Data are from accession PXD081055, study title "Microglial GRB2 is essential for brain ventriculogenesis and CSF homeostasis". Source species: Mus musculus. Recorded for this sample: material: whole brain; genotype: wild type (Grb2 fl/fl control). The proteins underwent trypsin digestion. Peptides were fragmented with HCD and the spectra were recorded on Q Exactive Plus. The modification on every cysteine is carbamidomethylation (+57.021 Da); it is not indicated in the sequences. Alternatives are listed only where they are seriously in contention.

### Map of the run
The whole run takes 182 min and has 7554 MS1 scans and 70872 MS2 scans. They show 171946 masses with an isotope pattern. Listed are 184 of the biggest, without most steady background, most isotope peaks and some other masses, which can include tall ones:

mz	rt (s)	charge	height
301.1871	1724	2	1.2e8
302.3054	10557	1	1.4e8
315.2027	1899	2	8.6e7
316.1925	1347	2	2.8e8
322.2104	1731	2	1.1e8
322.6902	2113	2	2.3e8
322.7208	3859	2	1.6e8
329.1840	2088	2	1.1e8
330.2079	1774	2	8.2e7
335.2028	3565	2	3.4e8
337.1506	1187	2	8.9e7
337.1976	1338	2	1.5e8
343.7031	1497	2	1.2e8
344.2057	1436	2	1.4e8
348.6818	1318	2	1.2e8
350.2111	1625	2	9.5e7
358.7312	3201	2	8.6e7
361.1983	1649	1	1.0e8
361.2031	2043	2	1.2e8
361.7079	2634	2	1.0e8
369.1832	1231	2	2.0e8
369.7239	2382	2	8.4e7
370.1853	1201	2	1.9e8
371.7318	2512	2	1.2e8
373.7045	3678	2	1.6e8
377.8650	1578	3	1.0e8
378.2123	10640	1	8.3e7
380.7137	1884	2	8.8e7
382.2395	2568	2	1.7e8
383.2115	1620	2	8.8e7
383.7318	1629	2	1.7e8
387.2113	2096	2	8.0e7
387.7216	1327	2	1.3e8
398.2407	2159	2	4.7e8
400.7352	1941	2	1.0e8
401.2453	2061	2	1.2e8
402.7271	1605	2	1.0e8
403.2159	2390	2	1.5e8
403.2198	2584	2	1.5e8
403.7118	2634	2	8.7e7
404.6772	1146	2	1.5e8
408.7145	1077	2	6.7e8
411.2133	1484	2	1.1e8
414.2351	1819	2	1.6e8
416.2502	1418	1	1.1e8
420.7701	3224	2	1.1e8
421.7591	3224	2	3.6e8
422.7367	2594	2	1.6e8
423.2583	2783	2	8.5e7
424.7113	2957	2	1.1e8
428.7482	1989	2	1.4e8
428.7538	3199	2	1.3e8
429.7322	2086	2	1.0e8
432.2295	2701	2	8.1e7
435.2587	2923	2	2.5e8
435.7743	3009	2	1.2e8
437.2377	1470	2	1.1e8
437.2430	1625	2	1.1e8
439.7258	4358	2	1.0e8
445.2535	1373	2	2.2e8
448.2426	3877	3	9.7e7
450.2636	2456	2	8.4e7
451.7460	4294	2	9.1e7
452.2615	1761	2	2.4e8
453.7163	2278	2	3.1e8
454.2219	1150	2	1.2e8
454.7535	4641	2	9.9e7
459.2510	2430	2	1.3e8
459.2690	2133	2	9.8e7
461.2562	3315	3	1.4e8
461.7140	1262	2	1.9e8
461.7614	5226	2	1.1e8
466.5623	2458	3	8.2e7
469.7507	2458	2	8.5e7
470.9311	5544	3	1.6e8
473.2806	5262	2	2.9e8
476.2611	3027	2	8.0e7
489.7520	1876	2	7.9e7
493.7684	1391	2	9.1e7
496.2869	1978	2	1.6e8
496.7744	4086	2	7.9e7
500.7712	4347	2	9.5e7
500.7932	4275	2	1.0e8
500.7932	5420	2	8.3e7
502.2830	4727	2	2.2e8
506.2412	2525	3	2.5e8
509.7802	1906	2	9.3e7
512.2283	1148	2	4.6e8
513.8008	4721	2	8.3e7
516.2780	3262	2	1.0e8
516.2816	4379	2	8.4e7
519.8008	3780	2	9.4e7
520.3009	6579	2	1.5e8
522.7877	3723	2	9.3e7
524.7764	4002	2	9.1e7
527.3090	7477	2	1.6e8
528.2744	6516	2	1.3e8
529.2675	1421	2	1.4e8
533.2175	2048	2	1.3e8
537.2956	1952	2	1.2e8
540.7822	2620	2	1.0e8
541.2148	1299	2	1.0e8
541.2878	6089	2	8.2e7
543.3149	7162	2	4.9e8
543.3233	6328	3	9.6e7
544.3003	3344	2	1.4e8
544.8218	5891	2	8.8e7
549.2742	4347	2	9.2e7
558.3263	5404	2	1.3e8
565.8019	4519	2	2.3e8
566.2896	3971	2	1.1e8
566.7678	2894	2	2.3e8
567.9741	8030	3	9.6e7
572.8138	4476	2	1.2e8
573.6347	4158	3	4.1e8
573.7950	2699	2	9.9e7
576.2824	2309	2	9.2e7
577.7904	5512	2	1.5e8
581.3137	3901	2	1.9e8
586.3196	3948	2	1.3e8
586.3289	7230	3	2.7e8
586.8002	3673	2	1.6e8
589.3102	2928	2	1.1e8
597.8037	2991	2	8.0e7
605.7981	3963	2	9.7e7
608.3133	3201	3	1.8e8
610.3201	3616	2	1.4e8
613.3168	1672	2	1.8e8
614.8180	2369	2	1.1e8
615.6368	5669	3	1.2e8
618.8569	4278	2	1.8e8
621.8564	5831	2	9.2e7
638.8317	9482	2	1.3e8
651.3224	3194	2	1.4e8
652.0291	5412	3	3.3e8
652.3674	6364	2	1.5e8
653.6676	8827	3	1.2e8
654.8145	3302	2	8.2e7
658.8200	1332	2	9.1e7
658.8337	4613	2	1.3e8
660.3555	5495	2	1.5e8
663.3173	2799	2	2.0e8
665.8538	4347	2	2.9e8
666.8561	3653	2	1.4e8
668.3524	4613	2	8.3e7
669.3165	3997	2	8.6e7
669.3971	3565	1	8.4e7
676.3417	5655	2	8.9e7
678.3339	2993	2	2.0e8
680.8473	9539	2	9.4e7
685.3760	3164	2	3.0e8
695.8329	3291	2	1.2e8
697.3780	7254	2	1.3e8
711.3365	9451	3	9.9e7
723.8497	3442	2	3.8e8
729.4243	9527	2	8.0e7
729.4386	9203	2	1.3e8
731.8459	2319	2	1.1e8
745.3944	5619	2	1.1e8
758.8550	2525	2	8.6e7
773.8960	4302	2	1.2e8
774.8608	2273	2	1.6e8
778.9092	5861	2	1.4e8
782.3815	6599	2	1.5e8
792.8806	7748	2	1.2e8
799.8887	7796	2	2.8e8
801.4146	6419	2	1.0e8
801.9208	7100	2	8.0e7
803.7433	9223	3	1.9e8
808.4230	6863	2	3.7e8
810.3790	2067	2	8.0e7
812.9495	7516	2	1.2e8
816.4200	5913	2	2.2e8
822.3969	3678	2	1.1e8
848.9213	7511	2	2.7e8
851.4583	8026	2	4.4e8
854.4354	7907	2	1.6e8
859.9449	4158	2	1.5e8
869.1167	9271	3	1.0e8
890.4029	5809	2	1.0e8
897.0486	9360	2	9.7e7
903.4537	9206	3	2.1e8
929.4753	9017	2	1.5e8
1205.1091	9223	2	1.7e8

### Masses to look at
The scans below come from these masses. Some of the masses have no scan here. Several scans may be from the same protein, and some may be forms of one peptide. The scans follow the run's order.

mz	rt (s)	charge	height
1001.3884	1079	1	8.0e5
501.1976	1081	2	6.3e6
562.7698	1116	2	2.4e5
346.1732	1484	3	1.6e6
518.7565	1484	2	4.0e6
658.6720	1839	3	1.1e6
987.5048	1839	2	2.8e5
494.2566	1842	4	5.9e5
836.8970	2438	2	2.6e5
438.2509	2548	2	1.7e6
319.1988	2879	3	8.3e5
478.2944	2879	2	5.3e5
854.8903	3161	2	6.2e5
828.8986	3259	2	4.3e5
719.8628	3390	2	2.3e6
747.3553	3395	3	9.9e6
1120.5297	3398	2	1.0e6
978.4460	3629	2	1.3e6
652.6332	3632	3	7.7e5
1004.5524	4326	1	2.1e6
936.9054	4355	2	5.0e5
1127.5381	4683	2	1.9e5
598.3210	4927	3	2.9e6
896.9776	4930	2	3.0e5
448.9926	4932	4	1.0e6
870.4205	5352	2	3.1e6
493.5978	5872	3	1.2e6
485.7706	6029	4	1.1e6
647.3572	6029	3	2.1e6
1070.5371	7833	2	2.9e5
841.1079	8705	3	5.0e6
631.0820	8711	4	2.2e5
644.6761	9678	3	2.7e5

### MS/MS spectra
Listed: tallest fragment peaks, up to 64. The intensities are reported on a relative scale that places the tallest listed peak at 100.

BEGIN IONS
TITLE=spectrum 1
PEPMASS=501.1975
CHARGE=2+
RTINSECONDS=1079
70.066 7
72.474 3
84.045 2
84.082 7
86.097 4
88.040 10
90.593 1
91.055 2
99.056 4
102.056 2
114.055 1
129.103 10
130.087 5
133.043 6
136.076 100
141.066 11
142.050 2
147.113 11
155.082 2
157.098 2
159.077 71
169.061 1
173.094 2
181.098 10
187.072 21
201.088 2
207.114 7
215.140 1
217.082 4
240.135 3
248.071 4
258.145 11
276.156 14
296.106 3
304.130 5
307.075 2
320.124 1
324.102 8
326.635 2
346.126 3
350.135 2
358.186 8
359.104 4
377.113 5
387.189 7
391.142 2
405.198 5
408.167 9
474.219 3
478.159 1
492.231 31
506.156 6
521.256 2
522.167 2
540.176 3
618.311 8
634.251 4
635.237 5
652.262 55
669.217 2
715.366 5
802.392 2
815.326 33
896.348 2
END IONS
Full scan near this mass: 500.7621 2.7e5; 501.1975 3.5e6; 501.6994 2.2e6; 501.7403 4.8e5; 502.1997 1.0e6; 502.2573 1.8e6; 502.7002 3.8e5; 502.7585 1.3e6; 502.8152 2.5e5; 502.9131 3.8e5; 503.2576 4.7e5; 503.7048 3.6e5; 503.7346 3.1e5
Likeliest peptide: DAYCSEEK - 0.99
From: Microtubule-associated protein 1B (Map1b, P14873)
Assigned peaks: [(147.113, "y1+"), (276.156, "y2+"), (405.198, "y3+"), (492.231, "y4+"), (652.262, "y5+"), (326.635, "y5++"), (815.326, "y6+"), (408.167, "y6++"), (187.072, "b2+"), (350.135, "b3+"), (129.103, "y1-H2O+"), (130.087, "y1-NH3+"), (258.145, "y2-H2O+"), (387.189, "y3-H2O+"), (474.219, "y4-H2O+"), (634.251, "y5-H2O+"), (635.237, "y5-NH3+"), (169.061, "b2-H2O+"), (88.040, "a1+"), (159.077, "a2+"), (217.082, "internal SE"), (248.071, "internal CS"), (296.106, "internal YC-CO"), (324.102, "internal YC"), (346.126, "internal SEE"), (359.104, "internal CSE-H2O"), (377.113, "internal CSE"), (506.156, "internal CSEE"), (540.176, "internal YCSE"), (84.045, "imm E-H2O"), (84.082, "imm K-NH3"), (102.056, "imm E"), (133.043, "imm C(cam)"), (136.076, "imm Y")]
Further peaks fit a co-eluting peptide: EASPPTSADK/2 at m/z 501.74, with b2+ 201.088, y5+ 521.256, y6+ 618.311, y7+ 715.366, y8+ 802.392

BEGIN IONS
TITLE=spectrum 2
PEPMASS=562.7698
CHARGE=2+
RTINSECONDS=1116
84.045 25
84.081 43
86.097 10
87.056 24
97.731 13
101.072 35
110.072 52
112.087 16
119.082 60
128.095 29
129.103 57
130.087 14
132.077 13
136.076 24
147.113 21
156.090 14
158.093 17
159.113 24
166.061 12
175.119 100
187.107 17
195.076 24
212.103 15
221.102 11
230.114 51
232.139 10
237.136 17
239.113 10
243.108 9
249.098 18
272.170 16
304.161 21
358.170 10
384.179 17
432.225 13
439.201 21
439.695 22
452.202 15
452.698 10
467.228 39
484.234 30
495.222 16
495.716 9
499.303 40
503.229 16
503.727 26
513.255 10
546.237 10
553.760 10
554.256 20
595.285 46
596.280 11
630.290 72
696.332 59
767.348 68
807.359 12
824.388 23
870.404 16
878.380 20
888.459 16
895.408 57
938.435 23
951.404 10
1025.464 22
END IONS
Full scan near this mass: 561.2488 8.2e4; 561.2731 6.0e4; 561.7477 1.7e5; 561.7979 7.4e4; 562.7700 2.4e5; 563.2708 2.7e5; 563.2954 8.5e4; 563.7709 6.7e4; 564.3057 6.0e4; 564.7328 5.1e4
Likeliest peptide: VSNQTYQER - 0.99
From: Ephexin-1 (Ngef, Q8CHT1)
Assigned peaks: [(175.119, "y1+"), (304.161, "y2+"), (432.225, "y3+"), (595.285, "y4+"), (696.332, "y5+"), (824.388, "y6+"), (938.435, "y7+"), (1025.464, "y8+"), (187.107, "b2+"), (158.093, "y1-NH3+"), (807.359, "y6-NH3+"), (159.113, "a2+"), (553.760, "p-H2O++"), (554.256, "p-NH3++"), (84.045, "imm E-H2O"), (87.056, "imm N"), (101.072, "imm Q"), (112.087, "imm R-NH3"), (136.076, "imm Y")]

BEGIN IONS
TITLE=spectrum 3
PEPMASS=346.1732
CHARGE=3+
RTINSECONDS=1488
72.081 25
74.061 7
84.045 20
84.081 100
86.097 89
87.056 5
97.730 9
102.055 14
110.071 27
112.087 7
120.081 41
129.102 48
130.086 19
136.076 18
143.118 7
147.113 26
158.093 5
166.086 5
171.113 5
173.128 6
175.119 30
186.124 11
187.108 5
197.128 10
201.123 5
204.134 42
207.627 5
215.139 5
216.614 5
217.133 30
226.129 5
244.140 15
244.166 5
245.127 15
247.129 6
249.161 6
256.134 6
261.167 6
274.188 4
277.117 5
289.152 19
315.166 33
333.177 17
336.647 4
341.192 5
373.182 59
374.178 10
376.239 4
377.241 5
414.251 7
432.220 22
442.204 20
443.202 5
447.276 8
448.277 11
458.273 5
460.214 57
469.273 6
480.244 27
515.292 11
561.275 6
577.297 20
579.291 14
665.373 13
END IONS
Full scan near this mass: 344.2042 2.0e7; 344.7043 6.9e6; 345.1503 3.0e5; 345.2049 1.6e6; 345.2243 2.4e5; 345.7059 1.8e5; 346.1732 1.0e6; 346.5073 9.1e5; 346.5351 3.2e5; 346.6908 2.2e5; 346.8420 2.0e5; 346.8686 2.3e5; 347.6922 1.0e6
Likeliest peptide: RSESPFEGK - 0.99
From: Microtubule-associated protein 1B (Map1b, P14873)
Assigned peaks: [(147.113, "y1+"), (74.061, "y1++"), (204.134, "y2+"), (333.177, "y3+"), (480.244, "y4+"), (577.297, "y5+"), (289.152, "y5++"), (244.140, "b2+"), (373.182, "b3+"), (460.214, "b4+"), (129.102, "y1-H2O+"), (130.086, "y1-NH3+"), (186.124, "y2-H2O+"), (187.108, "y2-NH3+"), (315.166, "y3-H2O+"), (226.129, "b2-H2O+"), (442.204, "b4-H2O+"), (432.220, "a4+"), (84.045, "imm E-H2O"), (84.081, "imm K-NH3"), (102.055, "imm E"), (112.087, "imm R-NH3"), (120.081, "imm F")]

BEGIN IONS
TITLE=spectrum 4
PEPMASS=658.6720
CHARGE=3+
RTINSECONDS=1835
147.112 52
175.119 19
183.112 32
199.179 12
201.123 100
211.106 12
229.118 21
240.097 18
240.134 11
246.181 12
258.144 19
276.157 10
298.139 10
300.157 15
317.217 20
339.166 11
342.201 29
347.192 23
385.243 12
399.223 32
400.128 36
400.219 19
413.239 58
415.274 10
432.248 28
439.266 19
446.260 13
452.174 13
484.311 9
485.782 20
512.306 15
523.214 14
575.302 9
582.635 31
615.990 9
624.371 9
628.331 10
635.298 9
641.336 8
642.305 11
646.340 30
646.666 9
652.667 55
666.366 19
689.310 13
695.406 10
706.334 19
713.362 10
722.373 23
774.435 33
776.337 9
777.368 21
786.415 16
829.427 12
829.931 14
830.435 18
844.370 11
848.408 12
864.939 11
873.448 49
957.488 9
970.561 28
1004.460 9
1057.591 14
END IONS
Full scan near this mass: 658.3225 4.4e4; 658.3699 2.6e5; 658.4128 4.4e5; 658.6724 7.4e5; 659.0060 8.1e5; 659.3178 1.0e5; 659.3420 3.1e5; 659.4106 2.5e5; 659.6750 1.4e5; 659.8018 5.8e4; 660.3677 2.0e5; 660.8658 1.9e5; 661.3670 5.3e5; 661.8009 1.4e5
Likeliest peptide: EVSSKEEQSPVKAEVAEK - 0.99
From: Microtubule-associated protein 1B (Map1b, P14873)
Assigned peaks: [(147.112, "y1+"), (276.157, "y2+"), (347.192, "y3+"), (446.260, "y4+"), (575.302, "y5+"), (646.340, "y6+"), (774.435, "y7+"), (970.561, "y9+"), (485.782, "y9++"), (1057.591, "y10+"), (722.373, "y13++"), (786.415, "y14++"), (829.931, "y15++"), (873.448, "y16++"), (582.635, "y16+++"), (229.118, "b2+"), (1004.460, "b9+"), (258.144, "y2-H2O+"), (628.331, "y6-H2O+"), (713.362, "y13-H2O++"), (864.939, "y16-NH3++"), (211.106, "b2-H2O+"), (298.139, "b3-H2O+"), (642.305, "b6-H2O+"), (201.123, "a2+"), (652.667, "p-H2O+++"), (300.157, "internal AEV"), (624.371, "internal PVKAEV"), (830.435, "y15++ isotope")]

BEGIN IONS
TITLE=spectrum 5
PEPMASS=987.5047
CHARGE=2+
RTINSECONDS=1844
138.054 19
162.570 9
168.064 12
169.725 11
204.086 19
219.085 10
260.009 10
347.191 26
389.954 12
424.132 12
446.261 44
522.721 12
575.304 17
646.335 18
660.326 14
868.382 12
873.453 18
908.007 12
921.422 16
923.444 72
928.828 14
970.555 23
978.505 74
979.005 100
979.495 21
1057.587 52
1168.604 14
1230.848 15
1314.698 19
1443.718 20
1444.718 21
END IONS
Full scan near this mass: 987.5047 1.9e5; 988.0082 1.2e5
The same neutral mass as scan 4, in a different charge state and at about the same time. Recurring here: scan 4's y3+, y4+, y5+, y6+, y9+, y10+ and y16++.
Likeliest peptide: EVSSKEEQSPVKAEVAEK - 0.99
From: Microtubule-associated protein 1B (Map1b, P14873)
Assigned peaks: [(347.191, "y3+"), (446.261, "y4+"), (575.304, "y5+"), (646.335, "y6+"), (970.555, "y9+"), (1057.587, "y10+"), (1314.698, "y12+"), (1443.718, "y13+"), (873.453, "y16++"), (660.326, "b6+"), (1168.604, "y11-NH3+"), (978.505, "p-H2O++"), (979.005, "p-NH3++"), (1444.718, "y13+ isotope")]

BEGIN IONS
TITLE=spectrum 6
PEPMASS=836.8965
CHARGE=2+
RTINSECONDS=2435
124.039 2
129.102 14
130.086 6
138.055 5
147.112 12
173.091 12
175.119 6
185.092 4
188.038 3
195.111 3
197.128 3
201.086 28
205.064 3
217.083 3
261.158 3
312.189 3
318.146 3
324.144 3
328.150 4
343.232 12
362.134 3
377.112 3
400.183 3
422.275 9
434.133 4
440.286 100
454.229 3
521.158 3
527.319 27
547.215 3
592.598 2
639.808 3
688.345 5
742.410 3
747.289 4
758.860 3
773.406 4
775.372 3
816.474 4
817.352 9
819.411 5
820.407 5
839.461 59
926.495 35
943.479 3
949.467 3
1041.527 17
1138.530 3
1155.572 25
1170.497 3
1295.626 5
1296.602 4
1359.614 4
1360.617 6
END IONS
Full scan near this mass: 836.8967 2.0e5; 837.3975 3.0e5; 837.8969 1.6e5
Likeliest peptide: AELGM(+15.99)NDSPSQSPPVK - 0.99
From: Acetyl-coenzyme A synthetase, cytoplasmic (Acss2, Q9QXG4)
Assigned peaks: [(147.112, "y1+"), (343.232, "y3+"), (440.286, "y4+"), (527.319, "y5+"), (742.410, "y7+"), (839.461, "y8+"), (926.495, "y9+"), (1041.527, "y10+"), (1155.572, "y11+"), (1359.614, "y13+"), (201.086, "b2+"), (747.289, "b7+"), (129.102, "y1-H2O+"), (130.086, "y1-NH3+"), (422.275, "y4-H2O+"), (1138.530, "y11-NH3+"), (1295.626, "y13-CH4SO+"), (454.229, "b5-CH4SO+"), (173.091, "a2+"), (185.092, "internal SP"), (195.111, "internal PP"), (197.128, "internal PV"), (205.064, "internal GM(+15.99)"), (318.146, "internal LGM(+15.99)"), (377.112, "internal M(+15.99)ND"), (400.183, "internal SPSQ"), (434.133, "internal GM(+15.99)ND"), (1360.617, "y13+ isotope")]

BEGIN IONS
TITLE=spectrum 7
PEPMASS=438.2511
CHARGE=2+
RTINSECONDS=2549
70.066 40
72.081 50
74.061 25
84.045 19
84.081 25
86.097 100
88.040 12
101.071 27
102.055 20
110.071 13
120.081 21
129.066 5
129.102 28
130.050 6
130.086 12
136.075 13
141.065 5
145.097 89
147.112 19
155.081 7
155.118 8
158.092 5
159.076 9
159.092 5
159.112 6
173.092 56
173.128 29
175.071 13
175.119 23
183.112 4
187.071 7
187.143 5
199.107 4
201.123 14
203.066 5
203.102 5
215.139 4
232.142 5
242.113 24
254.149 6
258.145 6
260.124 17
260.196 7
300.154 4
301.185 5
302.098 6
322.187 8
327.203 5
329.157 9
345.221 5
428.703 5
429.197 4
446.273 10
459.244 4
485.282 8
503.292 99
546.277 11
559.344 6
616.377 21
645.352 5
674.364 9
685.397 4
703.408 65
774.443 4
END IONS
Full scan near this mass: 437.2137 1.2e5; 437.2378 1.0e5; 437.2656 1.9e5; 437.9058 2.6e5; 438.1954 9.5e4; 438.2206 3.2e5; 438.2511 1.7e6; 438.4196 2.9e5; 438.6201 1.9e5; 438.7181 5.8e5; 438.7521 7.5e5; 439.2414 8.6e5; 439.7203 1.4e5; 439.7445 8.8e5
Likeliest peptide: TASIGTLGR - 0.99
From: Neogenin (Neo1, P97798)
Assigned peaks: [(175.119, "y1+"), (232.142, "y2+"), (345.221, "y3+"), (446.273, "y4+"), (503.292, "y5+"), (616.377, "y6+"), (703.408, "y7+"), (774.443, "y8+"), (173.092, "b2+"), (260.124, "b3+"), (158.092, "y1-NH3+"), (485.282, "y5-H2O+"), (685.397, "y7-H2O+"), (155.081, "b2-H2O+"), (242.113, "b3-H2O+"), (74.061, "a1+"), (145.097, "a2+"), (141.065, "internal AS-H2O"), (159.076, "internal AS"), (173.128, "internal SI-CO"), (183.112, "internal SI-H2O"), (187.143, "internal TL-CO"), (201.123, "internal SI"), (215.139, "internal TL"), (258.145, "internal SIG"), (86.097, "imm L/I")]

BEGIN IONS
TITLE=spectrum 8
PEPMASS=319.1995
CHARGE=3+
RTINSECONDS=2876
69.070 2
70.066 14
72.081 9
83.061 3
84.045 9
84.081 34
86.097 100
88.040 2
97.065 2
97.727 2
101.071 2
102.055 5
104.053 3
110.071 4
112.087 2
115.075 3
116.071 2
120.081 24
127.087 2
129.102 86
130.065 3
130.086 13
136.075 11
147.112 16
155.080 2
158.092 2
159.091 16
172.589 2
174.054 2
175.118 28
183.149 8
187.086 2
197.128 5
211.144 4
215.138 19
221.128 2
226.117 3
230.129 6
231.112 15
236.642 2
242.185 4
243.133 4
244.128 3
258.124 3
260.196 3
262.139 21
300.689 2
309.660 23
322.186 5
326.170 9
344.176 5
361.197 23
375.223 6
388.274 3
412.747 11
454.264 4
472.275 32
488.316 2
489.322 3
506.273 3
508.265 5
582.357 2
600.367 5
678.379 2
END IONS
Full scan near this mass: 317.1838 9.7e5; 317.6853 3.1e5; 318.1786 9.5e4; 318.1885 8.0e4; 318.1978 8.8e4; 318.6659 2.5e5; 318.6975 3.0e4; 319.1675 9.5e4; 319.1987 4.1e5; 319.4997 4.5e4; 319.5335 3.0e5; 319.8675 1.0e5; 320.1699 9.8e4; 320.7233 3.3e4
Likeliest peptide: LELKPIDK - 0.99
From: Neogenin (Neo1, P97798)
Assigned peaks: [(147.112, "y1+"), (262.139, "y2+"), (375.223, "y3+"), (472.275, "y4+"), (236.642, "y4++"), (600.367, "y5+"), (300.689, "y5++"), (243.133, "b2+"), (129.102, "y1-H2O+"), (130.086, "y1-NH3+"), (244.128, "y2-H2O+"), (454.264, "y4-H2O+"), (582.357, "y5-H2O+"), (412.747, "y7-H2O++"), (215.138, "a2+"), (326.170, "internal PID"), (70.066, "imm P"), (84.045, "imm E-H2O"), (84.081, "imm K-NH3"), (86.097, "imm L/I"), (88.040, "imm D"), (102.055, "imm E")]

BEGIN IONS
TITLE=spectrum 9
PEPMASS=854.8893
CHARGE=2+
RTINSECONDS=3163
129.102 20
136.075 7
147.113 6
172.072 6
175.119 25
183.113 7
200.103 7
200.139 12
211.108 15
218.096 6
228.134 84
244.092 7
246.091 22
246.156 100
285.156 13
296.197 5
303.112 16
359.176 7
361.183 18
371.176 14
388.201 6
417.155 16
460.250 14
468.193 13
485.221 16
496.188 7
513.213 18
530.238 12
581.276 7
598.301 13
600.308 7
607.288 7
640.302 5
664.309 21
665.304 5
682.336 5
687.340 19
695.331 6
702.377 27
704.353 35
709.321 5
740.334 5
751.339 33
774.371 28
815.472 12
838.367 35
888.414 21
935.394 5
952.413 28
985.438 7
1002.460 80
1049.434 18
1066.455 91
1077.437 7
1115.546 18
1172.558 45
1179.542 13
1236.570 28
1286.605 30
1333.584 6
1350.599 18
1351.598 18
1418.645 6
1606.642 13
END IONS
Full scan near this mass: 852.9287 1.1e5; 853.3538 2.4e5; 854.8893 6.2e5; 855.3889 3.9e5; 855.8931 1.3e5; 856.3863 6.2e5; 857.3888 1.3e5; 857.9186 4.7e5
Likeliest peptide: INMNGINNSSGM(+15.99)VDAR - 0.99
From: Ubiquitin-conjugating enzyme E2 variant 2 (Ube2v2, Q9D2M8)
Assigned peaks: [(175.119, "y1+"), (246.156, "y2+"), (361.183, "y3+"), (460.250, "y4+"), (607.288, "y5+"), (664.309, "y6+"), (751.339, "y7+"), (838.367, "y8+"), (952.413, "y9+"), (1066.455, "y10+"), (1179.542, "y11+"), (1236.570, "y12+"), (1350.599, "y13+"), (228.134, "b2+"), (359.176, "b3+"), (530.238, "b5+"), (600.308, "y6-CH4SO+"), (687.340, "y7-CH4SO+"), (774.371, "y8-CH4SO+"), (888.414, "y9-CH4SO+"), (935.394, "y9-NH3+"), (468.193, "y9-NH3++"), (1002.460, "y10-CH4SO+"), (1049.434, "y10-NH3+"), (1115.546, "y11-CH4SO+"), (1172.558, "y12-CH4SO+"), (1286.605, "y13-CH4SO+"), (1333.584, "y13-NH3+"), (211.108, "b2-NH3+"), (513.213, "b5-NH3+"), (740.334, "b7-NH3+"), (200.139, "a2+"), (172.072, "internal NG"), (218.096, "internal NM-CO"), (246.091, "internal NM"), (285.156, "internal NGI"), (303.112, "internal MNG"), (417.155, "internal NMNG"), (1351.598, "y13+ isotope")]

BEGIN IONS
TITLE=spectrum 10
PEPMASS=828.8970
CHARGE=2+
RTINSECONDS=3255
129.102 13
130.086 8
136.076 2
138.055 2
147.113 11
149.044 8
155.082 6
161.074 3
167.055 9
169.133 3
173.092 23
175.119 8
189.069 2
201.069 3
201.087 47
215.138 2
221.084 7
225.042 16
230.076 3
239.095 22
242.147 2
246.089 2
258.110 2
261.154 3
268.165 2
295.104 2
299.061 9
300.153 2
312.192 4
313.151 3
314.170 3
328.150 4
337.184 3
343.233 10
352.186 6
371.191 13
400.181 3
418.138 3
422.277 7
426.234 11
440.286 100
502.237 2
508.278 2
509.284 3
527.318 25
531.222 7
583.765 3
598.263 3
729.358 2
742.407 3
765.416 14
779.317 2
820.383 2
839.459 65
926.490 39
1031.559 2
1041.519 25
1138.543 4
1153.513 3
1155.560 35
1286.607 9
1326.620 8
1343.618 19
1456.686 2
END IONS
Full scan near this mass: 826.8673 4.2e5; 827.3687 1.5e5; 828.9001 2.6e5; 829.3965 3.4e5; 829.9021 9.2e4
Against scan 6, the neutral mass is about 16.00 Da lighter. Shared peaks include scan 6's y3+, y4+, y5+, y7+, y8+, y9+, y10+ and y11+. Shifted by that mass: scan 6's y13+ to 1343.618.
Likeliest peptide: AELGMNDSPSQSPPVK - 0.99
From: Acetyl-coenzyme A synthetase, cytoplasmic (Acss2, Q9QXG4)
Assigned peaks: [(147.113, "y1+"), (343.233, "y3+"), (440.286, "y4+"), (527.318, "y5+"), (742.407, "y7+"), (839.459, "y8+"), (926.490, "y9+"), (1041.519, "y10+"), (1155.560, "y11+"), (1286.607, "y12+"), (1343.618, "y13+"), (201.087, "b2+"), (314.170, "b3+"), (371.191, "b4+"), (129.102, "y1-H2O+"), (130.086, "y1-NH3+"), (422.277, "y4-H2O+"), (1138.543, "y11-NH3+"), (598.263, "b6-H2O+"), (173.092, "a2+"), (820.383, "p-NH3++"), (161.074, "internal GM-CO"), (189.069, "internal GM"), (230.076, "internal ND"), (246.089, "internal MN"), (300.153, "internal ELG"), (313.151, "internal PSQ"), (400.181, "internal SPSQ"), (418.138, "internal GMND")]

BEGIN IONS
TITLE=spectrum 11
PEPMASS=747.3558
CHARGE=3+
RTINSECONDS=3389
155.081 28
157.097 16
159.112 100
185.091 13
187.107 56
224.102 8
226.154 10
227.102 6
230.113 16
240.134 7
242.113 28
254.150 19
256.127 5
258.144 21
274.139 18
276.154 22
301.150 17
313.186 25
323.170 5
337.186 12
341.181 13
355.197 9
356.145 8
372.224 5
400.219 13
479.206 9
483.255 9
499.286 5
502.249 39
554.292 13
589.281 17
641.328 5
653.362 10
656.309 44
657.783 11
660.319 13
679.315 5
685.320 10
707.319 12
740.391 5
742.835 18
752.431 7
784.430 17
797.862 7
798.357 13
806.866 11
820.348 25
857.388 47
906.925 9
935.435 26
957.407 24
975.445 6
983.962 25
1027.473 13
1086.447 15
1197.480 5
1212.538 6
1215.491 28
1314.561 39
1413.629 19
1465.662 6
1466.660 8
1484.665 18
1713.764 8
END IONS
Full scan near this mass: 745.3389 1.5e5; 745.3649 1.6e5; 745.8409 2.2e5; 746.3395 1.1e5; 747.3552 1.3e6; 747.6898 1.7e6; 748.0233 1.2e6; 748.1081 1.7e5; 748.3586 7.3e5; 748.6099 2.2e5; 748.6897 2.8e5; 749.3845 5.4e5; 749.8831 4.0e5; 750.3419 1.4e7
Likeliest peptide: SVSPGVTQAVVEEHCASPEEK - 0.99
From: Microtubule-associated protein 1B (Map1b, P14873)
Assigned peaks: [(276.154, "y2+"), (502.249, "y4+"), (589.281, "y5+"), (660.319, "y6+"), (820.348, "y7+"), (957.407, "y8+"), (479.206, "y8++"), (1086.447, "y9+"), (1215.491, "y10+"), (1314.561, "y11+"), (657.783, "y11++"), (1413.629, "y12+"), (707.319, "y12++"), (1484.665, "y13+"), (742.835, "y13++"), (806.866, "y14++"), (1713.764, "y15+"), (857.388, "y15++"), (906.925, "y16++"), (935.435, "y17++"), (983.962, "y18++"), (656.309, "y18+++"), (1027.473, "y19++"), (685.320, "y19+++"), (187.107, "b2+"), (274.139, "b3+"), (258.144, "y2-H2O+"), (1197.480, "y10-H2O+"), (1466.660, "y13-H2O+"), (797.862, "y14-H2O++"), (798.357, "y14-NH3++"), (975.445, "y18-NH3++"), (256.127, "b3-H2O+"), (159.112, "a2+"), (155.081, "internal PG"), (157.097, "internal GV"), (185.091, "internal SP"), (224.102, "internal SPG-H2O"), (227.102, "internal PE"), (230.113, "internal TQ"), (242.113, "internal SPG"), (254.150, "internal PGV"), (301.150, "internal TQA"), (341.181, "internal VSPG"), (355.197, "internal PGVT"), (356.145, "internal PEE"), (400.219, "internal VTQA"), (483.255, "internal PGVTQ"), (554.292, "internal PGVTQA")]

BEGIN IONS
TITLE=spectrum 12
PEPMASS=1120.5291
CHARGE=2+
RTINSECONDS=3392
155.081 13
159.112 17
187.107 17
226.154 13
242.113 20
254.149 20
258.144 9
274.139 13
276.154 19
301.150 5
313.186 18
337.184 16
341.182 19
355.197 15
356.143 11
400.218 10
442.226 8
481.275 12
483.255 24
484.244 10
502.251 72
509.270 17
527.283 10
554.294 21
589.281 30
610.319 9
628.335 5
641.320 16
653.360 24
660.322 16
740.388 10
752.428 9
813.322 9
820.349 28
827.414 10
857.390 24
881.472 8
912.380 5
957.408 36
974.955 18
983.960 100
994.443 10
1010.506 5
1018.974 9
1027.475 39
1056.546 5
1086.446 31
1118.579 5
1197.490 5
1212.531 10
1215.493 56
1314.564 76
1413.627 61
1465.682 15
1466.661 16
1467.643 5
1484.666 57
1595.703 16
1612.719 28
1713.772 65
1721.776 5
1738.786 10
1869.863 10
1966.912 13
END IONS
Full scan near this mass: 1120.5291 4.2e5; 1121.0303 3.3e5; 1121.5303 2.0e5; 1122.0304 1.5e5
The same neutral mass as scan 11, at another charge and at about the same time. The peaks in common include that scan's y10+, y11+, y12+, y13+, y15+, y15++, y18++ and y19++.
Likeliest peptide: SVSPGVTQAVVEEHCASPEEK - 0.99
From: Microtubule-associated protein 1B (Map1b, P14873)
Assigned peaks: [(276.154, "y2+"), (502.251, "y4+"), (589.281, "y5+"), (660.322, "y6+"), (820.349, "y7+"), (957.408, "y8+"), (1086.446, "y9+"), (1215.493, "y10+"), (1314.564, "y11+"), (1413.627, "y12+"), (1484.666, "y13+"), (1612.719, "y14+"), (1713.772, "y15+"), (857.390, "y15++"), (1869.863, "y17+"), (1966.912, "y18+"), (983.960, "y18++"), (1027.475, "y19++"), (187.107, "b2+"), (274.139, "b3+"), (527.283, "b6+"), (628.335, "b7+"), (258.144, "y2-H2O+"), (484.244, "y4-H2O+"), (1197.490, "y10-H2O+"), (1466.661, "y13-H2O+"), (1467.643, "y13-NH3+"), (1595.703, "y14-NH3+"), (974.955, "y18-H2O++"), (509.270, "b6-H2O+"), (610.319, "b7-H2O+"), (1721.776, "b17-NH3+"), (159.112, "a2+"), (155.081, "internal PG"), (242.113, "internal SPG"), (254.149, "internal PGV"), (301.150, "internal TQA"), (341.182, "internal VSPG"), (355.197, "internal PGVT"), (356.143, "internal PEE"), (400.218, "internal VTQA"), (483.255, "internal PGVTQ"), (554.294, "internal PGVTQA")]

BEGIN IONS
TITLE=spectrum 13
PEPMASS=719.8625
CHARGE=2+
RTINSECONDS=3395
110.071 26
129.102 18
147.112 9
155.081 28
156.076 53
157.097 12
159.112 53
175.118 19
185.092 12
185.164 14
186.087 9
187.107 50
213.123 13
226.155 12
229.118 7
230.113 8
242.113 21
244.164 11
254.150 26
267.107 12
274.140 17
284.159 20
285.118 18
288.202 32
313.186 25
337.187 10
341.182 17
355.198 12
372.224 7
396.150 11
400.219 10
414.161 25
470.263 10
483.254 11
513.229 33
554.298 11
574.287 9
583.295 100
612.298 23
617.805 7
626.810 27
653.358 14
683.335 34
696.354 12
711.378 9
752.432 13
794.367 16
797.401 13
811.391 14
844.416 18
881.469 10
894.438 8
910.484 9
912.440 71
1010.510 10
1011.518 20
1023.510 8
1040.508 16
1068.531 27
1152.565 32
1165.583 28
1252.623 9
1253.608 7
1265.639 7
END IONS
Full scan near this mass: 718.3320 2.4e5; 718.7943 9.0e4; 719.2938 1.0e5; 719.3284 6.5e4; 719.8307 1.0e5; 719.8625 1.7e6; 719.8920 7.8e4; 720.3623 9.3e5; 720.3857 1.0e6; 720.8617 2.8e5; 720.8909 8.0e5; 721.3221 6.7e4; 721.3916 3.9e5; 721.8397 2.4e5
Compared with scan 12, this peptide measures about 801.33 Da lighter. Recurring here: scan 12's b2+ and b3+. Shifted by that mass: scan 12's y8+ to 156.076 (y1+ here), y9+ to 285.118 (y2+ here), y10+ to 414.161 (y3+ here), y11+ to 513.229 (y4+ here), y12+ to 612.298 (y5+ here).
Likeliest peptide: SVSPGVTQAVVEEH - 0.99
From: Microtubule-associated protein 1B (Map1b, P14873)
Assigned peaks: [(156.076, "y1+"), (285.118, "y2+"), (414.161, "y3+"), (513.229, "y4+"), (612.298, "y5+"), (683.335, "y6+"), (811.391, "y7+"), (912.440, "y8+"), (1068.531, "y10+"), (1165.583, "y11+"), (583.295, "y11++"), (1252.623, "y12+"), (626.810, "y12++"), (187.107, "b2+"), (274.140, "b3+"), (267.107, "y2-H2O+"), (396.150, "y3-H2O+"), (794.367, "y7-NH3+"), (574.287, "y11-H2O++"), (617.805, "y12-H2O++"), (1265.639, "b13-H2O+"), (159.112, "a2+"), (129.102, "internal GV-CO"), (155.081, "internal PG"), (157.097, "internal GV"), (185.092, "internal SP"), (229.118, "internal VE"), (230.113, "internal TQ"), (242.113, "internal SPG"), (254.150, "internal PGV"), (284.159, "internal VSP"), (341.182, "internal VSPG"), (355.198, "internal PGVT"), (400.219, "internal VTQA"), (483.254, "internal PGVTQ"), (110.071, "imm H")]

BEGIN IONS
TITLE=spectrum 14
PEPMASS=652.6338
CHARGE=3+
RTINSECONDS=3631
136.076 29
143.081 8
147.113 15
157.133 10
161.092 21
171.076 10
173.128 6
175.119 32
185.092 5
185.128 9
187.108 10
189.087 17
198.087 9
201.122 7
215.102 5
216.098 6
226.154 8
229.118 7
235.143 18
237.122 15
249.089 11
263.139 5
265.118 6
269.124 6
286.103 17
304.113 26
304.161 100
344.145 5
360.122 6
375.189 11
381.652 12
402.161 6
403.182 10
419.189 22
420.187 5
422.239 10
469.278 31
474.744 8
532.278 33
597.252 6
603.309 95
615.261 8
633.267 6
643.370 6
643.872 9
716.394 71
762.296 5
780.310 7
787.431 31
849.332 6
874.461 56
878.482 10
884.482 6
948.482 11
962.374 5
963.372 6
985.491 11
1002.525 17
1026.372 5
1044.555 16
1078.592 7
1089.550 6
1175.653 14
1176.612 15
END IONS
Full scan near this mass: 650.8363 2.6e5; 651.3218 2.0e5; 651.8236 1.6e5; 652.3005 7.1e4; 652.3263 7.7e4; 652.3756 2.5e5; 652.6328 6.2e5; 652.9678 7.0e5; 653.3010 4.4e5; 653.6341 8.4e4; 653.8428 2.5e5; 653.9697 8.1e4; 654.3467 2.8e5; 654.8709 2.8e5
Likeliest peptide: TSDVETM(+15.99)SSQSALALDER - 0.99
From: Microtubule-associated protein 1B (Map1b, P14873)
Assigned peaks: [(175.119, "y1+"), (304.161, "y2+"), (419.189, "y3+"), (603.309, "y5+"), (716.394, "y6+"), (787.431, "y7+"), (874.461, "y8+"), (1002.525, "y9+"), (1089.550, "y10+"), (189.087, "b2+"), (304.113, "b3+"), (403.182, "b4+"), (633.267, "b6+"), (780.310, "b7+"), (402.161, "y3-NH3+"), (985.491, "y9-NH3+"), (171.076, "b2-H2O+"), (286.103, "b3-H2O+"), (615.261, "b6-H2O+"), (762.296, "b7-H2O+"), (849.332, "b8-H2O+"), (161.092, "a2+"), (375.189, "a4+"), (157.133, "internal AL-CO"), (185.128, "internal AL"), (187.108, "internal DV-CO"), (198.087, "internal SQ-H2O"), (201.122, "internal VE-CO"), (215.102, "internal DV"), (216.098, "internal SQ"), (229.118, "internal VE"), (249.089, "internal TM(+15.99)"), (344.145, "internal DVE")]

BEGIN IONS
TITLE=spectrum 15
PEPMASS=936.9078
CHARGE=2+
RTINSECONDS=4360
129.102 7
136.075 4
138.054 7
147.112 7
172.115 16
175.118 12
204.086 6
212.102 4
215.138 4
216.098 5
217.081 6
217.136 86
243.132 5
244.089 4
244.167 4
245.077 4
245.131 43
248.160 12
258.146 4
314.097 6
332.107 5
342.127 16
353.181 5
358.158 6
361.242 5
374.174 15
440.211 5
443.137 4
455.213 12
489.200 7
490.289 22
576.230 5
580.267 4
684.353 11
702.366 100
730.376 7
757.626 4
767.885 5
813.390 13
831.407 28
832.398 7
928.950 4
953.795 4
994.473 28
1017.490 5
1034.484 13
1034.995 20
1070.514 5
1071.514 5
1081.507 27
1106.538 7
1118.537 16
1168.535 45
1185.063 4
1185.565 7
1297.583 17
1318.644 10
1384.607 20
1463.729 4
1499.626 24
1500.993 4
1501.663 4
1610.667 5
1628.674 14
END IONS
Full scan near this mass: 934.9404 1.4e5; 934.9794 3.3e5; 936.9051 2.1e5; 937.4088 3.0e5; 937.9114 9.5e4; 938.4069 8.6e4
Likeliest peptide: MLEDSESSYEPDELTK - 0.99
From: Neogenin (Neo1, P97798)
Assigned peaks: [(147.112, "y1+"), (248.160, "y2+"), (361.242, "y3+"), (490.289, "y4+"), (702.366, "y6+"), (831.407, "y7+"), (994.473, "y8+"), (1081.507, "y9+"), (1168.535, "y10+"), (1297.583, "y11+"), (1384.607, "y12+"), (1499.626, "y13+"), (1628.674, "y14+"), (245.131, "b2+"), (374.174, "b3+"), (489.200, "b4+"), (576.230, "b5+"), (129.102, "y1-H2O+"), (684.353, "y6-H2O+"), (813.390, "y7-H2O+"), (1610.667, "y14-H2O+"), (217.136, "a2+"), (215.138, "internal LT"), (217.081, "internal SE"), (243.132, "internal LE"), (245.077, "internal ED"), (314.097, "internal EDS-H2O"), (332.107, "internal EDS"), (342.127, "internal EPD"), (358.158, "internal LED"), (455.213, "internal PDEL"), (136.075, "imm Y")]

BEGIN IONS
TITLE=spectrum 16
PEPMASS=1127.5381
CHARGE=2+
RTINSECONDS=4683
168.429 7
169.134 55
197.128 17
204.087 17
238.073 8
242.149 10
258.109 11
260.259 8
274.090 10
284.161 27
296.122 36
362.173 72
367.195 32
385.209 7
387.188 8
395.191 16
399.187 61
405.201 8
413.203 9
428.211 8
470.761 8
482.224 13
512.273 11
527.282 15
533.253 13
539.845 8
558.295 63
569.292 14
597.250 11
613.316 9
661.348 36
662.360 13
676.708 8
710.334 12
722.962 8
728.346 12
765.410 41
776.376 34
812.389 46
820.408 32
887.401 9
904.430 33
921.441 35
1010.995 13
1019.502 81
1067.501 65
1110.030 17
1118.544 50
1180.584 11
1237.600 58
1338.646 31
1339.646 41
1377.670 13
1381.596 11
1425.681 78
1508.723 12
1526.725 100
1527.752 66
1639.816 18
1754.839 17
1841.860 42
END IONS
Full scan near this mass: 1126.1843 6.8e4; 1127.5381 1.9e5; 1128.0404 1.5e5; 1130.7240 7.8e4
Likeliest peptide: ESPVSDLTSTGLYQDKQEEK - 0.99
From: Microtubule-associated protein 1B (Map1b, P14873)
Assigned peaks: [(405.201, "y3+"), (533.253, "y4+"), (661.348, "y5+"), (776.376, "y6+"), (904.430, "y7+"), (1067.501, "y8+"), (1180.584, "y9+"), (1237.600, "y10+"), (1338.646, "y11+"), (1425.681, "y12+"), (1526.725, "y13+"), (1639.816, "y14+"), (820.408, "y14++"), (1754.839, "y15+"), (1841.860, "y16+"), (921.441, "y16++"), (1019.502, "y18++"), (413.203, "b4+"), (728.346, "b7+"), (387.188, "y3-H2O+"), (887.401, "y7-NH3+"), (1508.723, "y13-H2O+"), (1010.995, "y18-NH3++"), (296.122, "b3-H2O+"), (395.191, "b4-H2O+"), (482.224, "b5-H2O+"), (597.250, "b6-H2O+"), (710.334, "b7-H2O+"), (385.209, "a4+"), (1118.544, "p-H2O++"), (169.134, "internal PV-CO"), (197.128, "internal PV"), (258.109, "internal QE"), (284.161, "internal SPV"), (399.187, "internal PVSD"), (512.273, "internal PVSDL"), (613.316, "internal PVSDLT"), (1339.646, "y11+ isotope")]

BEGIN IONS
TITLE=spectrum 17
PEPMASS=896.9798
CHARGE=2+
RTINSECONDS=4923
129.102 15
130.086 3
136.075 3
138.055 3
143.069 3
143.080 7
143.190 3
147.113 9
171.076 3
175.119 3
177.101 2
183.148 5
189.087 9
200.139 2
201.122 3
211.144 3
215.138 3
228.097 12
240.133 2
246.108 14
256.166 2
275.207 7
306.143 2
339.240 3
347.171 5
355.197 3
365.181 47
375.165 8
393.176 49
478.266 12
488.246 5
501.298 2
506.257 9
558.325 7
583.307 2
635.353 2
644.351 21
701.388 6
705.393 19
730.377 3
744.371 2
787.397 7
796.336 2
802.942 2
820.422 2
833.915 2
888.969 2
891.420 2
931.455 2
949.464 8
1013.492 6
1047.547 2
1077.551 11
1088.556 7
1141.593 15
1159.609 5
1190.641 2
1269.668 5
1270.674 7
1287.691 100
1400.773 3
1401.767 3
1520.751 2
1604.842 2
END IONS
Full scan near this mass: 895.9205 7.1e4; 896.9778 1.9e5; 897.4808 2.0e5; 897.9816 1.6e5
Likeliest peptide: STGFIPIKEDFGPEKK - 0.99
From: Microtubule-associated protein 1B (Map1b, P14873)
Assigned peaks: [(147.113, "y1+"), (275.207, "y2+"), (501.298, "y4+"), (558.325, "y5+"), (705.393, "y6+"), (820.422, "y7+"), (949.464, "y8+"), (1077.551, "y9+"), (1190.641, "y10+"), (1287.691, "y11+"), (644.351, "y11++"), (1400.773, "y12+"), (1604.842, "y14+"), (802.942, "y14++"), (189.087, "b2+"), (246.108, "b3+"), (393.176, "b4+"), (506.257, "b5+"), (1088.556, "b10+"), (129.102, "y1-H2O+"), (130.086, "y1-NH3+"), (931.455, "y8-H2O+"), (1269.668, "y11-H2O+"), (1270.674, "y11-NH3+"), (635.353, "y11-H2O++"), (171.076, "b2-H2O+"), (228.097, "b3-H2O+"), (375.165, "b4-H2O+"), (488.246, "b5-H2O+"), (478.266, "b9-H2O++"), (365.181, "a4+"), (183.148, "internal IP-CO"), (211.144, "internal IP"), (306.143, "internal TGF"), (339.240, "internal PIK"), (355.197, "internal PEK"), (583.307, "internal PIKED"), (730.377, "internal PIKEDF"), (1401.767, "y12+ isotope")]

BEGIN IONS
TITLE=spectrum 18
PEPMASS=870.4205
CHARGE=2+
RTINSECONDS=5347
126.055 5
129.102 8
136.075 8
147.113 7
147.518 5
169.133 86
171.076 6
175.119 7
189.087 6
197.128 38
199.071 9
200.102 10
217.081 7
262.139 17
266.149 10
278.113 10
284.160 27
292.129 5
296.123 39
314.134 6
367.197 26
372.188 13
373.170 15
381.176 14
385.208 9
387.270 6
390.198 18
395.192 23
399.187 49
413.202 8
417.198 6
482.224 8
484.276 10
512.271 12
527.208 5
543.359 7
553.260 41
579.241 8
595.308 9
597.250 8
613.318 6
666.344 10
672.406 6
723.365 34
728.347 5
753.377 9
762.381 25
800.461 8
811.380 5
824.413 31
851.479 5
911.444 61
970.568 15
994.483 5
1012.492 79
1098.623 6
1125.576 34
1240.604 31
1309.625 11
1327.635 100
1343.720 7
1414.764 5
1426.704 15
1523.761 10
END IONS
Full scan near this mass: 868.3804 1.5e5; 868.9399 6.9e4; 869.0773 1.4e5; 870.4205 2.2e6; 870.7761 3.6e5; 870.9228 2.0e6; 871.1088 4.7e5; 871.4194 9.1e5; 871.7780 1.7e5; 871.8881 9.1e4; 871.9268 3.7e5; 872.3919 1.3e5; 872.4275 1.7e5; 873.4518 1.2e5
Relative to scan 16, this peptide measures about 514.24 Da lighter. The peaks in common include that scan's b4+ and b7+. Shifted by that mass: scan 16's y5+ to 147.113 (y1+ here), y6+ to 262.139 (y2+ here), y7+ to 390.198 (y3+ here), y8+ to 553.260 (y4+ here), y9+ to 666.344 (y5+ here).
Likeliest peptide: ESPVSDLTSTGLYQDK - 0.99
From: Microtubule-associated protein 1B (Map1b, P14873)
Assigned peaks: [(147.113, "y1+"), (262.139, "y2+"), (390.198, "y3+"), (553.260, "y4+"), (666.344, "y5+"), (723.365, "y6+"), (824.413, "y7+"), (911.444, "y8+"), (1012.492, "y9+"), (1125.576, "y10+"), (1240.604, "y11+"), (1327.635, "y12+"), (1426.704, "y13+"), (1523.761, "y14+"), (762.381, "y14++"), (217.081, "b2+"), (314.134, "b3+"), (413.202, "b4+"), (728.347, "b7+"), (129.102, "y1-H2O+"), (372.188, "y3-H2O+"), (373.170, "y3-NH3+"), (994.483, "y9-H2O+"), (1309.625, "y12-H2O+"), (753.377, "y14-H2O++"), (199.071, "b2-H2O+"), (296.123, "b3-H2O+"), (395.192, "b4-H2O+"), (482.224, "b5-H2O+"), (597.250, "b6-H2O+"), (811.380, "b8-H2O+"), (189.087, "a2+"), (385.208, "a4+"), (169.133, "internal PV-CO"), (197.128, "internal PV"), (266.149, "internal SPV-H2O"), (284.160, "internal SPV"), (292.129, "internal YQ"), (399.187, "internal PVSD"), (417.198, "internal SDLT"), (512.271, "internal PVSDL"), (613.318, "internal PVSDLT"), (136.075, "imm Y")]

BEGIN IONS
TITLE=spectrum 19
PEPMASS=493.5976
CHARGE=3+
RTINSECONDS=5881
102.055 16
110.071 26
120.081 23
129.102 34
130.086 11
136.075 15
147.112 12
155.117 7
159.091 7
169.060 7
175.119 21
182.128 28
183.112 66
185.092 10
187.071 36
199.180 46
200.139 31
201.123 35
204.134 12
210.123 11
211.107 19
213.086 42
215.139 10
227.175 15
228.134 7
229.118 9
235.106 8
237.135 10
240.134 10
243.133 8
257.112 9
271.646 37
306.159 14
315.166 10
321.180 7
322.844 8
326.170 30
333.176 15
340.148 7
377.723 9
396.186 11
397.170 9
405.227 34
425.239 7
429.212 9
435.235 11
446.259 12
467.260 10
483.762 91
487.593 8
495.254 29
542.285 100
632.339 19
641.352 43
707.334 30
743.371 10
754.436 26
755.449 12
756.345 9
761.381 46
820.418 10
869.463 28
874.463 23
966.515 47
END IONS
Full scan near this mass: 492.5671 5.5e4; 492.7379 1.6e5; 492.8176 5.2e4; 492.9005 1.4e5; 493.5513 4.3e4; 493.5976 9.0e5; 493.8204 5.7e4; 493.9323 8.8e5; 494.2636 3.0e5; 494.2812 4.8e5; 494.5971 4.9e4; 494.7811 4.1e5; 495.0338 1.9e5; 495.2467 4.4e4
Likeliest peptide: QVEGVPDLVHVMR - 0.99
From: Protein phosphatase 1A (Ppm1a, P49443)
Assigned peaks: [(175.119, "y1+"), (306.159, "y2+"), (405.227, "y3+"), (542.285, "y4+"), (271.646, "y4++"), (641.352, "y5+"), (321.180, "y5++"), (754.436, "y6+"), (377.723, "y6++"), (869.463, "y7+"), (435.235, "y7++"), (966.515, "y8+"), (483.762, "y8++"), (228.134, "b2+"), (210.123, "b2-H2O+"), (211.107, "b2-NH3+"), (340.148, "b3-NH3+"), (396.186, "b4-H2O+"), (397.170, "b4-NH3+"), (495.254, "b5-H2O+"), (707.334, "b7-H2O+"), (820.418, "b8-H2O+"), (200.139, "a2+"), (487.593, "p-H2O+++"), (169.060, "internal EG-H2O"), (185.092, "internal PD-CO"), (187.071, "internal EG"), (201.123, "internal VE-CO"), (213.086, "internal PD"), (229.118, "internal VE"), (237.135, "internal VH"), (326.170, "internal PDL"), (425.239, "internal VPDL"), (102.055, "imm E"), (110.071, "imm H")]

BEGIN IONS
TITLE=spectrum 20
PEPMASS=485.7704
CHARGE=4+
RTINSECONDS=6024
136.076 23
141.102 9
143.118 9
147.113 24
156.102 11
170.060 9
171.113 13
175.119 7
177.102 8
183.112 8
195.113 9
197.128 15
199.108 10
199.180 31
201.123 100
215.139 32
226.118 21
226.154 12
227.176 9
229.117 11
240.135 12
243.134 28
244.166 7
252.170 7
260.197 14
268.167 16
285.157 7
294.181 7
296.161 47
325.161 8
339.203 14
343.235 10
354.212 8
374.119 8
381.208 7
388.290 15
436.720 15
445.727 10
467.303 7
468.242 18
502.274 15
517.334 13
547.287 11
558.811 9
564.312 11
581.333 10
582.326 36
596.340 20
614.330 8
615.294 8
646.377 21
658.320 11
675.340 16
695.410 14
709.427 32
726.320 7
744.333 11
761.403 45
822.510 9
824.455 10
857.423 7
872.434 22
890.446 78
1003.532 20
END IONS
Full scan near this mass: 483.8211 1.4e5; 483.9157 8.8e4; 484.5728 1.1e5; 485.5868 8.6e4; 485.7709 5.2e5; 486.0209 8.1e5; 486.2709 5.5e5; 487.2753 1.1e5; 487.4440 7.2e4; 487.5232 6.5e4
Likeliest peptide: DIKPQLELIEDEEKLK - 0.99
From: Microtubule-associated protein 1B (Map1b, P14873)
Assigned peaks: [(147.113, "y1+"), (260.197, "y2+"), (388.290, "y3+"), (517.334, "y4+"), (646.377, "y5+"), (761.403, "y6+"), (381.208, "y6++"), (890.446, "y7+"), (445.727, "y7++"), (1003.532, "y8+"), (502.274, "y8++"), (558.811, "y9++"), (229.117, "b2+"), (582.326, "b5+"), (695.410, "b6+"), (824.455, "b7+"), (872.434, "y7-H2O+"), (436.720, "y7-H2O++"), (614.330, "y10-H2O++"), (339.203, "b3-H2O+"), (564.312, "b5-H2O+"), (581.333, "b10-H2O++"), (201.123, "a2+"), (199.180, "internal LI-CO"), (215.139, "internal LE-CO"), (226.118, "internal PQ"), (226.154, "internal KP"), (227.176, "internal LI"), (243.134, "internal LE"), (354.212, "internal KPQ"), (374.119, "internal EDE"), (468.242, "internal PQLE")]

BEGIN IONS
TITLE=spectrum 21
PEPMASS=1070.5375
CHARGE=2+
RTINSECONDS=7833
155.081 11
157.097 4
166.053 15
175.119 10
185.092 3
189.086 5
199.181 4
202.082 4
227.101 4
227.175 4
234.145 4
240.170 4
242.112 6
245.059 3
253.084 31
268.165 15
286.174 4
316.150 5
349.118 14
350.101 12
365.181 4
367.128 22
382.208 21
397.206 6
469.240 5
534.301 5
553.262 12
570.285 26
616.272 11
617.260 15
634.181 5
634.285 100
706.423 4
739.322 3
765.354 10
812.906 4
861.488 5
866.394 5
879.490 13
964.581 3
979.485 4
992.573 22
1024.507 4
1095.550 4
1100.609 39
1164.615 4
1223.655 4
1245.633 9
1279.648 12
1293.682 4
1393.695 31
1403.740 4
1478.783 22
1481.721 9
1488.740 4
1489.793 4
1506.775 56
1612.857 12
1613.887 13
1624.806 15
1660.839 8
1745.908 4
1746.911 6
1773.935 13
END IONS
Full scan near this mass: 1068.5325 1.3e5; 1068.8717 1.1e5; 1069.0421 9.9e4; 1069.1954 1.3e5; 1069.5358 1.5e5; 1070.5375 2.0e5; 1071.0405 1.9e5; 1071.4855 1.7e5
Likeliest peptide: VDSILLTHIGDDNLPGINSM(+15.99) - 0.99
From: Microtubule-associated protein 1B (Map1b, P14873)
Assigned peaks: [(166.053, "y1+"), (253.084, "y2+"), (367.128, "y3+"), (634.285, "y6+"), (879.490, "b8+"), (992.573, "b9+"), (1164.615, "b11+"), (1279.648, "b12+"), (1393.695, "b13+"), (1506.775, "b14+"), (1660.839, "b16+"), (1773.935, "b17+"), (189.086, "y2-CH4SO+"), (349.118, "y3-H2O+"), (350.101, "y3-NH3+"), (570.285, "y6-CH4SO+"), (616.272, "y6-H2O+"), (617.260, "y6-NH3+"), (397.206, "b4-H2O+"), (861.488, "b8-H2O+"), (979.485, "b19-NH3++"), (964.581, "a9+"), (1478.783, "a14+"), (155.081, "internal PG"), (199.181, "internal IL-CO"), (202.082, "internal NS"), (227.175, "internal IL"), (268.165, "internal LPG"), (316.150, "internal DSI"), (382.208, "internal NLPG"), (469.240, "internal PGINS")]

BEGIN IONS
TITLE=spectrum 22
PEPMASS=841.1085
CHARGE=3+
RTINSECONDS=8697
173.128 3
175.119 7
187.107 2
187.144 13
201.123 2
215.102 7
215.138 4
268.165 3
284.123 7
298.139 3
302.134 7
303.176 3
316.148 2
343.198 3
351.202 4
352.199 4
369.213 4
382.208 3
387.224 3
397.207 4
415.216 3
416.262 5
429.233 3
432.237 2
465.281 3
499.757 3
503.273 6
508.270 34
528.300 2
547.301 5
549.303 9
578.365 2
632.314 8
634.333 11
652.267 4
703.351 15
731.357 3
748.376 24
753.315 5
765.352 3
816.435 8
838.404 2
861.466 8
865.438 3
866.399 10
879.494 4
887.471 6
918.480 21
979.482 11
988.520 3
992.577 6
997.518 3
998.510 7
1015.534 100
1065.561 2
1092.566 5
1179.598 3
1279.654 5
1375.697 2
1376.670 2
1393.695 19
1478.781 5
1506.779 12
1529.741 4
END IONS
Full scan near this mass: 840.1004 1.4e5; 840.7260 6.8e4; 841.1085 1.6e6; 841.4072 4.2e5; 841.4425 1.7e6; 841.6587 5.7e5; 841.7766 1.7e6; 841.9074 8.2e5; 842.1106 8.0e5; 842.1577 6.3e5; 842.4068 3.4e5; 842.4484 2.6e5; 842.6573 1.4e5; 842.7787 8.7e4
Against scan 21, the neutral mass is about 381.24 Da heavier. Shared peaks include that scan's b8+, b9+, b12+, b13+ and b14+. Shifted by that mass: scan 21's y1+ to 547.301 (y4+ here), y2+ to 634.333 (y5+ here), y3+ to 748.376 (y6+ here), y6+ to 1015.534 (y9+ here).
Likeliest peptide: VDSILLTHIGDDNLPGINSMLQR - 0.99
From: Microtubule-associated protein 1B (Map1b, P14873)
Assigned peaks: [(175.119, "y1+"), (303.176, "y2+"), (416.262, "y3+"), (547.301, "y4+"), (634.333, "y5+"), (748.376, "y6+"), (861.466, "y7+"), (918.480, "y8+"), (1015.534, "y9+"), (508.270, "y9++"), (1529.741, "y14+"), (997.518, "y18++"), (215.102, "b2+"), (302.134, "b3+"), (415.216, "b4+"), (528.300, "b5+"), (879.494, "b8+"), (992.577, "b9+"), (1279.654, "b12+"), (1393.695, "b13+"), (1506.779, "b14+"), (887.471, "b17++"), (998.510, "y9-NH3+"), (499.757, "y9-NH3++"), (284.123, "b3-H2O+"), (397.207, "b4-H2O+"), (1376.670, "b13-NH3+"), (187.107, "a2+"), (387.224, "a4+"), (1478.781, "a14+"), (173.128, "internal SI-CO"), (187.144, "internal LT-CO"), (201.123, "internal SI"), (215.138, "internal LT"), (268.165, "internal LPG"), (298.139, "internal DSI-H2O"), (316.148, "internal DSI"), (352.199, "internal LTH"), (382.208, "internal NLPG"), (429.233, "internal DSIL"), (465.281, "internal LLTH")]

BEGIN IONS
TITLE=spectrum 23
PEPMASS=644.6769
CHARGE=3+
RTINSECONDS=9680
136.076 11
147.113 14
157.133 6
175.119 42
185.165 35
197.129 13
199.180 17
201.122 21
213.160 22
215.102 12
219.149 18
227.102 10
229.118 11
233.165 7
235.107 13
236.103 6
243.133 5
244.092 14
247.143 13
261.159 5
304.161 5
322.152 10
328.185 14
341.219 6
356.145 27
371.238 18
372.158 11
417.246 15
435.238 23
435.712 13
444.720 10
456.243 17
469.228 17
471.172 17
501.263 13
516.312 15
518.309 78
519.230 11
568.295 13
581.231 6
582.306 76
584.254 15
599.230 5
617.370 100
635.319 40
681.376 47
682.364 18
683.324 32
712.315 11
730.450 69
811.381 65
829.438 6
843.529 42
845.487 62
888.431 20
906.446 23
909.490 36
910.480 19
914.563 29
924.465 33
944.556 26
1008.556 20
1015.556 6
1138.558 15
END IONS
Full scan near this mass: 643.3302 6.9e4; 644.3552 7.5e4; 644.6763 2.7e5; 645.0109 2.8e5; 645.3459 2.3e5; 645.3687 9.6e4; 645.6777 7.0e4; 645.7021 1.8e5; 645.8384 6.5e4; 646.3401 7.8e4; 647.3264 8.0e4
Likeliest peptide: VLQDPEEIVDLVFLM(+15.99)R - 0.99
From: Neogenin (Neo1, P97798)
Assigned peaks: [(175.119, "y1+"), (322.152, "y2+"), (435.238, "y3+"), (582.306, "y4+"), (681.376, "y5+"), (909.490, "y7+"), (1008.556, "y8+"), (213.160, "b2+"), (341.219, "b3+"), (456.243, "b4+"), (811.381, "b7+"), (924.465, "b8+"), (1138.558, "b10+"), (371.238, "y3-CH4SO+"), (518.309, "y4-CH4SO+"), (845.487, "y7-CH4SO+"), (944.556, "y8-CH4SO+"), (906.446, "b8-H2O+"), (185.165, "a2+"), (328.185, "internal IVD"), (356.145, "internal PEE"), (469.228, "internal PEEI"), (471.172, "internal DPEE"), (568.295, "internal PEEIV"), (683.324, "internal PEEIVD")]

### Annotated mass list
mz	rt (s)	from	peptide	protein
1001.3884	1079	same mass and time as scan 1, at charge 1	DAYCSEEK	Map1b
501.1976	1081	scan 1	DAYCSEEK	Map1b
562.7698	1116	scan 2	VSNQTYQER	Ngef
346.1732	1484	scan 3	RSESPFEGK	Map1b
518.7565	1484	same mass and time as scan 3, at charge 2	RSESPFEGK	Map1b
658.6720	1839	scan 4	EVSSKEEQSPVKAEVAEK	Map1b
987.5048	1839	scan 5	EVSSKEEQSPVKAEVAEK	Map1b
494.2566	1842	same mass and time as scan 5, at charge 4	EVSSKEEQSPVKAEVAEK	Map1b
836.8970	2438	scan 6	AELGM(+15.99)NDSPSQSPPVK	Acss2
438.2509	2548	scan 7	TASIGTLGR	Neo1
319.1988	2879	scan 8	LELKPIDK	Neo1
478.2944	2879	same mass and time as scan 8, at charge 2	LELKPIDK	Neo1
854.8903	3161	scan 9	INMNGINNSSGM(+15.99)VDAR	Ube2v2
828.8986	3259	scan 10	AELGMNDSPSQSPPVK	Acss2
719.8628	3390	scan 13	SVSPGVTQAVVEEH	Map1b
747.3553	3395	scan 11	SVSPGVTQAVVEEHCASPEEK	Map1b
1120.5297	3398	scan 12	SVSPGVTQAVVEEHCASPEEK	Map1b
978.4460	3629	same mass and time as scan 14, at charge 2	TSDVETM(+15.99)SSQSALALDER	Map1b
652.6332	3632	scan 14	TSDVETM(+15.99)SSQSALALDER	Map1b
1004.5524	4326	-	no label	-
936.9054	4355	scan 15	MLEDSESSYEPDELTK	Neo1
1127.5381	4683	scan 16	ESPVSDLTSTGLYQDKQEEK	Map1b
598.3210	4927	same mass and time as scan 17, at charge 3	STGFIPIKEDFGPEKK	Map1b
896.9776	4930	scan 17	STGFIPIKEDFGPEKK	Map1b
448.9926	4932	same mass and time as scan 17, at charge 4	STGFIPIKEDFGPEKK	Map1b
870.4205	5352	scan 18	ESPVSDLTSTGLYQDK	Map1b
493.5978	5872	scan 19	QVEGVPDLVHVMR	Ppm1a
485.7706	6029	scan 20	DIKPQLELIEDEEKLK	Map1b
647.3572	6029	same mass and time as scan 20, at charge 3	DIKPQLELIEDEEKLK	Map1b
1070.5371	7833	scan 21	VDSILLTHIGDDNLPGINSM(+15.99)	Map1b
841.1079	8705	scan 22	VDSILLTHIGDDNLPGINSMLQR	Map1b
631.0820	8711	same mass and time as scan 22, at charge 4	VDSILLTHIGDDNLPGINSMLQR	Map1b
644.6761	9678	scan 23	VLQDPEEIVDLVFLM(+15.99)R	Neo1

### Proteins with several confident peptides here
- Scans 1, 3, 4, 5, 11, 12, 13, 14, 16, 17, 18, 20, 21 and 22: 12 peptides of Microtubule-associated protein 1B (Map1b, P14873). These scans cover residues 304-326, 606-623, 850-865, 1221-1228, 1291-1311, 1419-1427 and 1437-1490 of its 2464 residues.
- Scans 7, 8, 15 and 23: 4 peptides of Neogenin (Neo1, P97798). These scans cover residues 250-265, 1201-1208, 1430-1438 and 1459-1474 of its 1492 residues.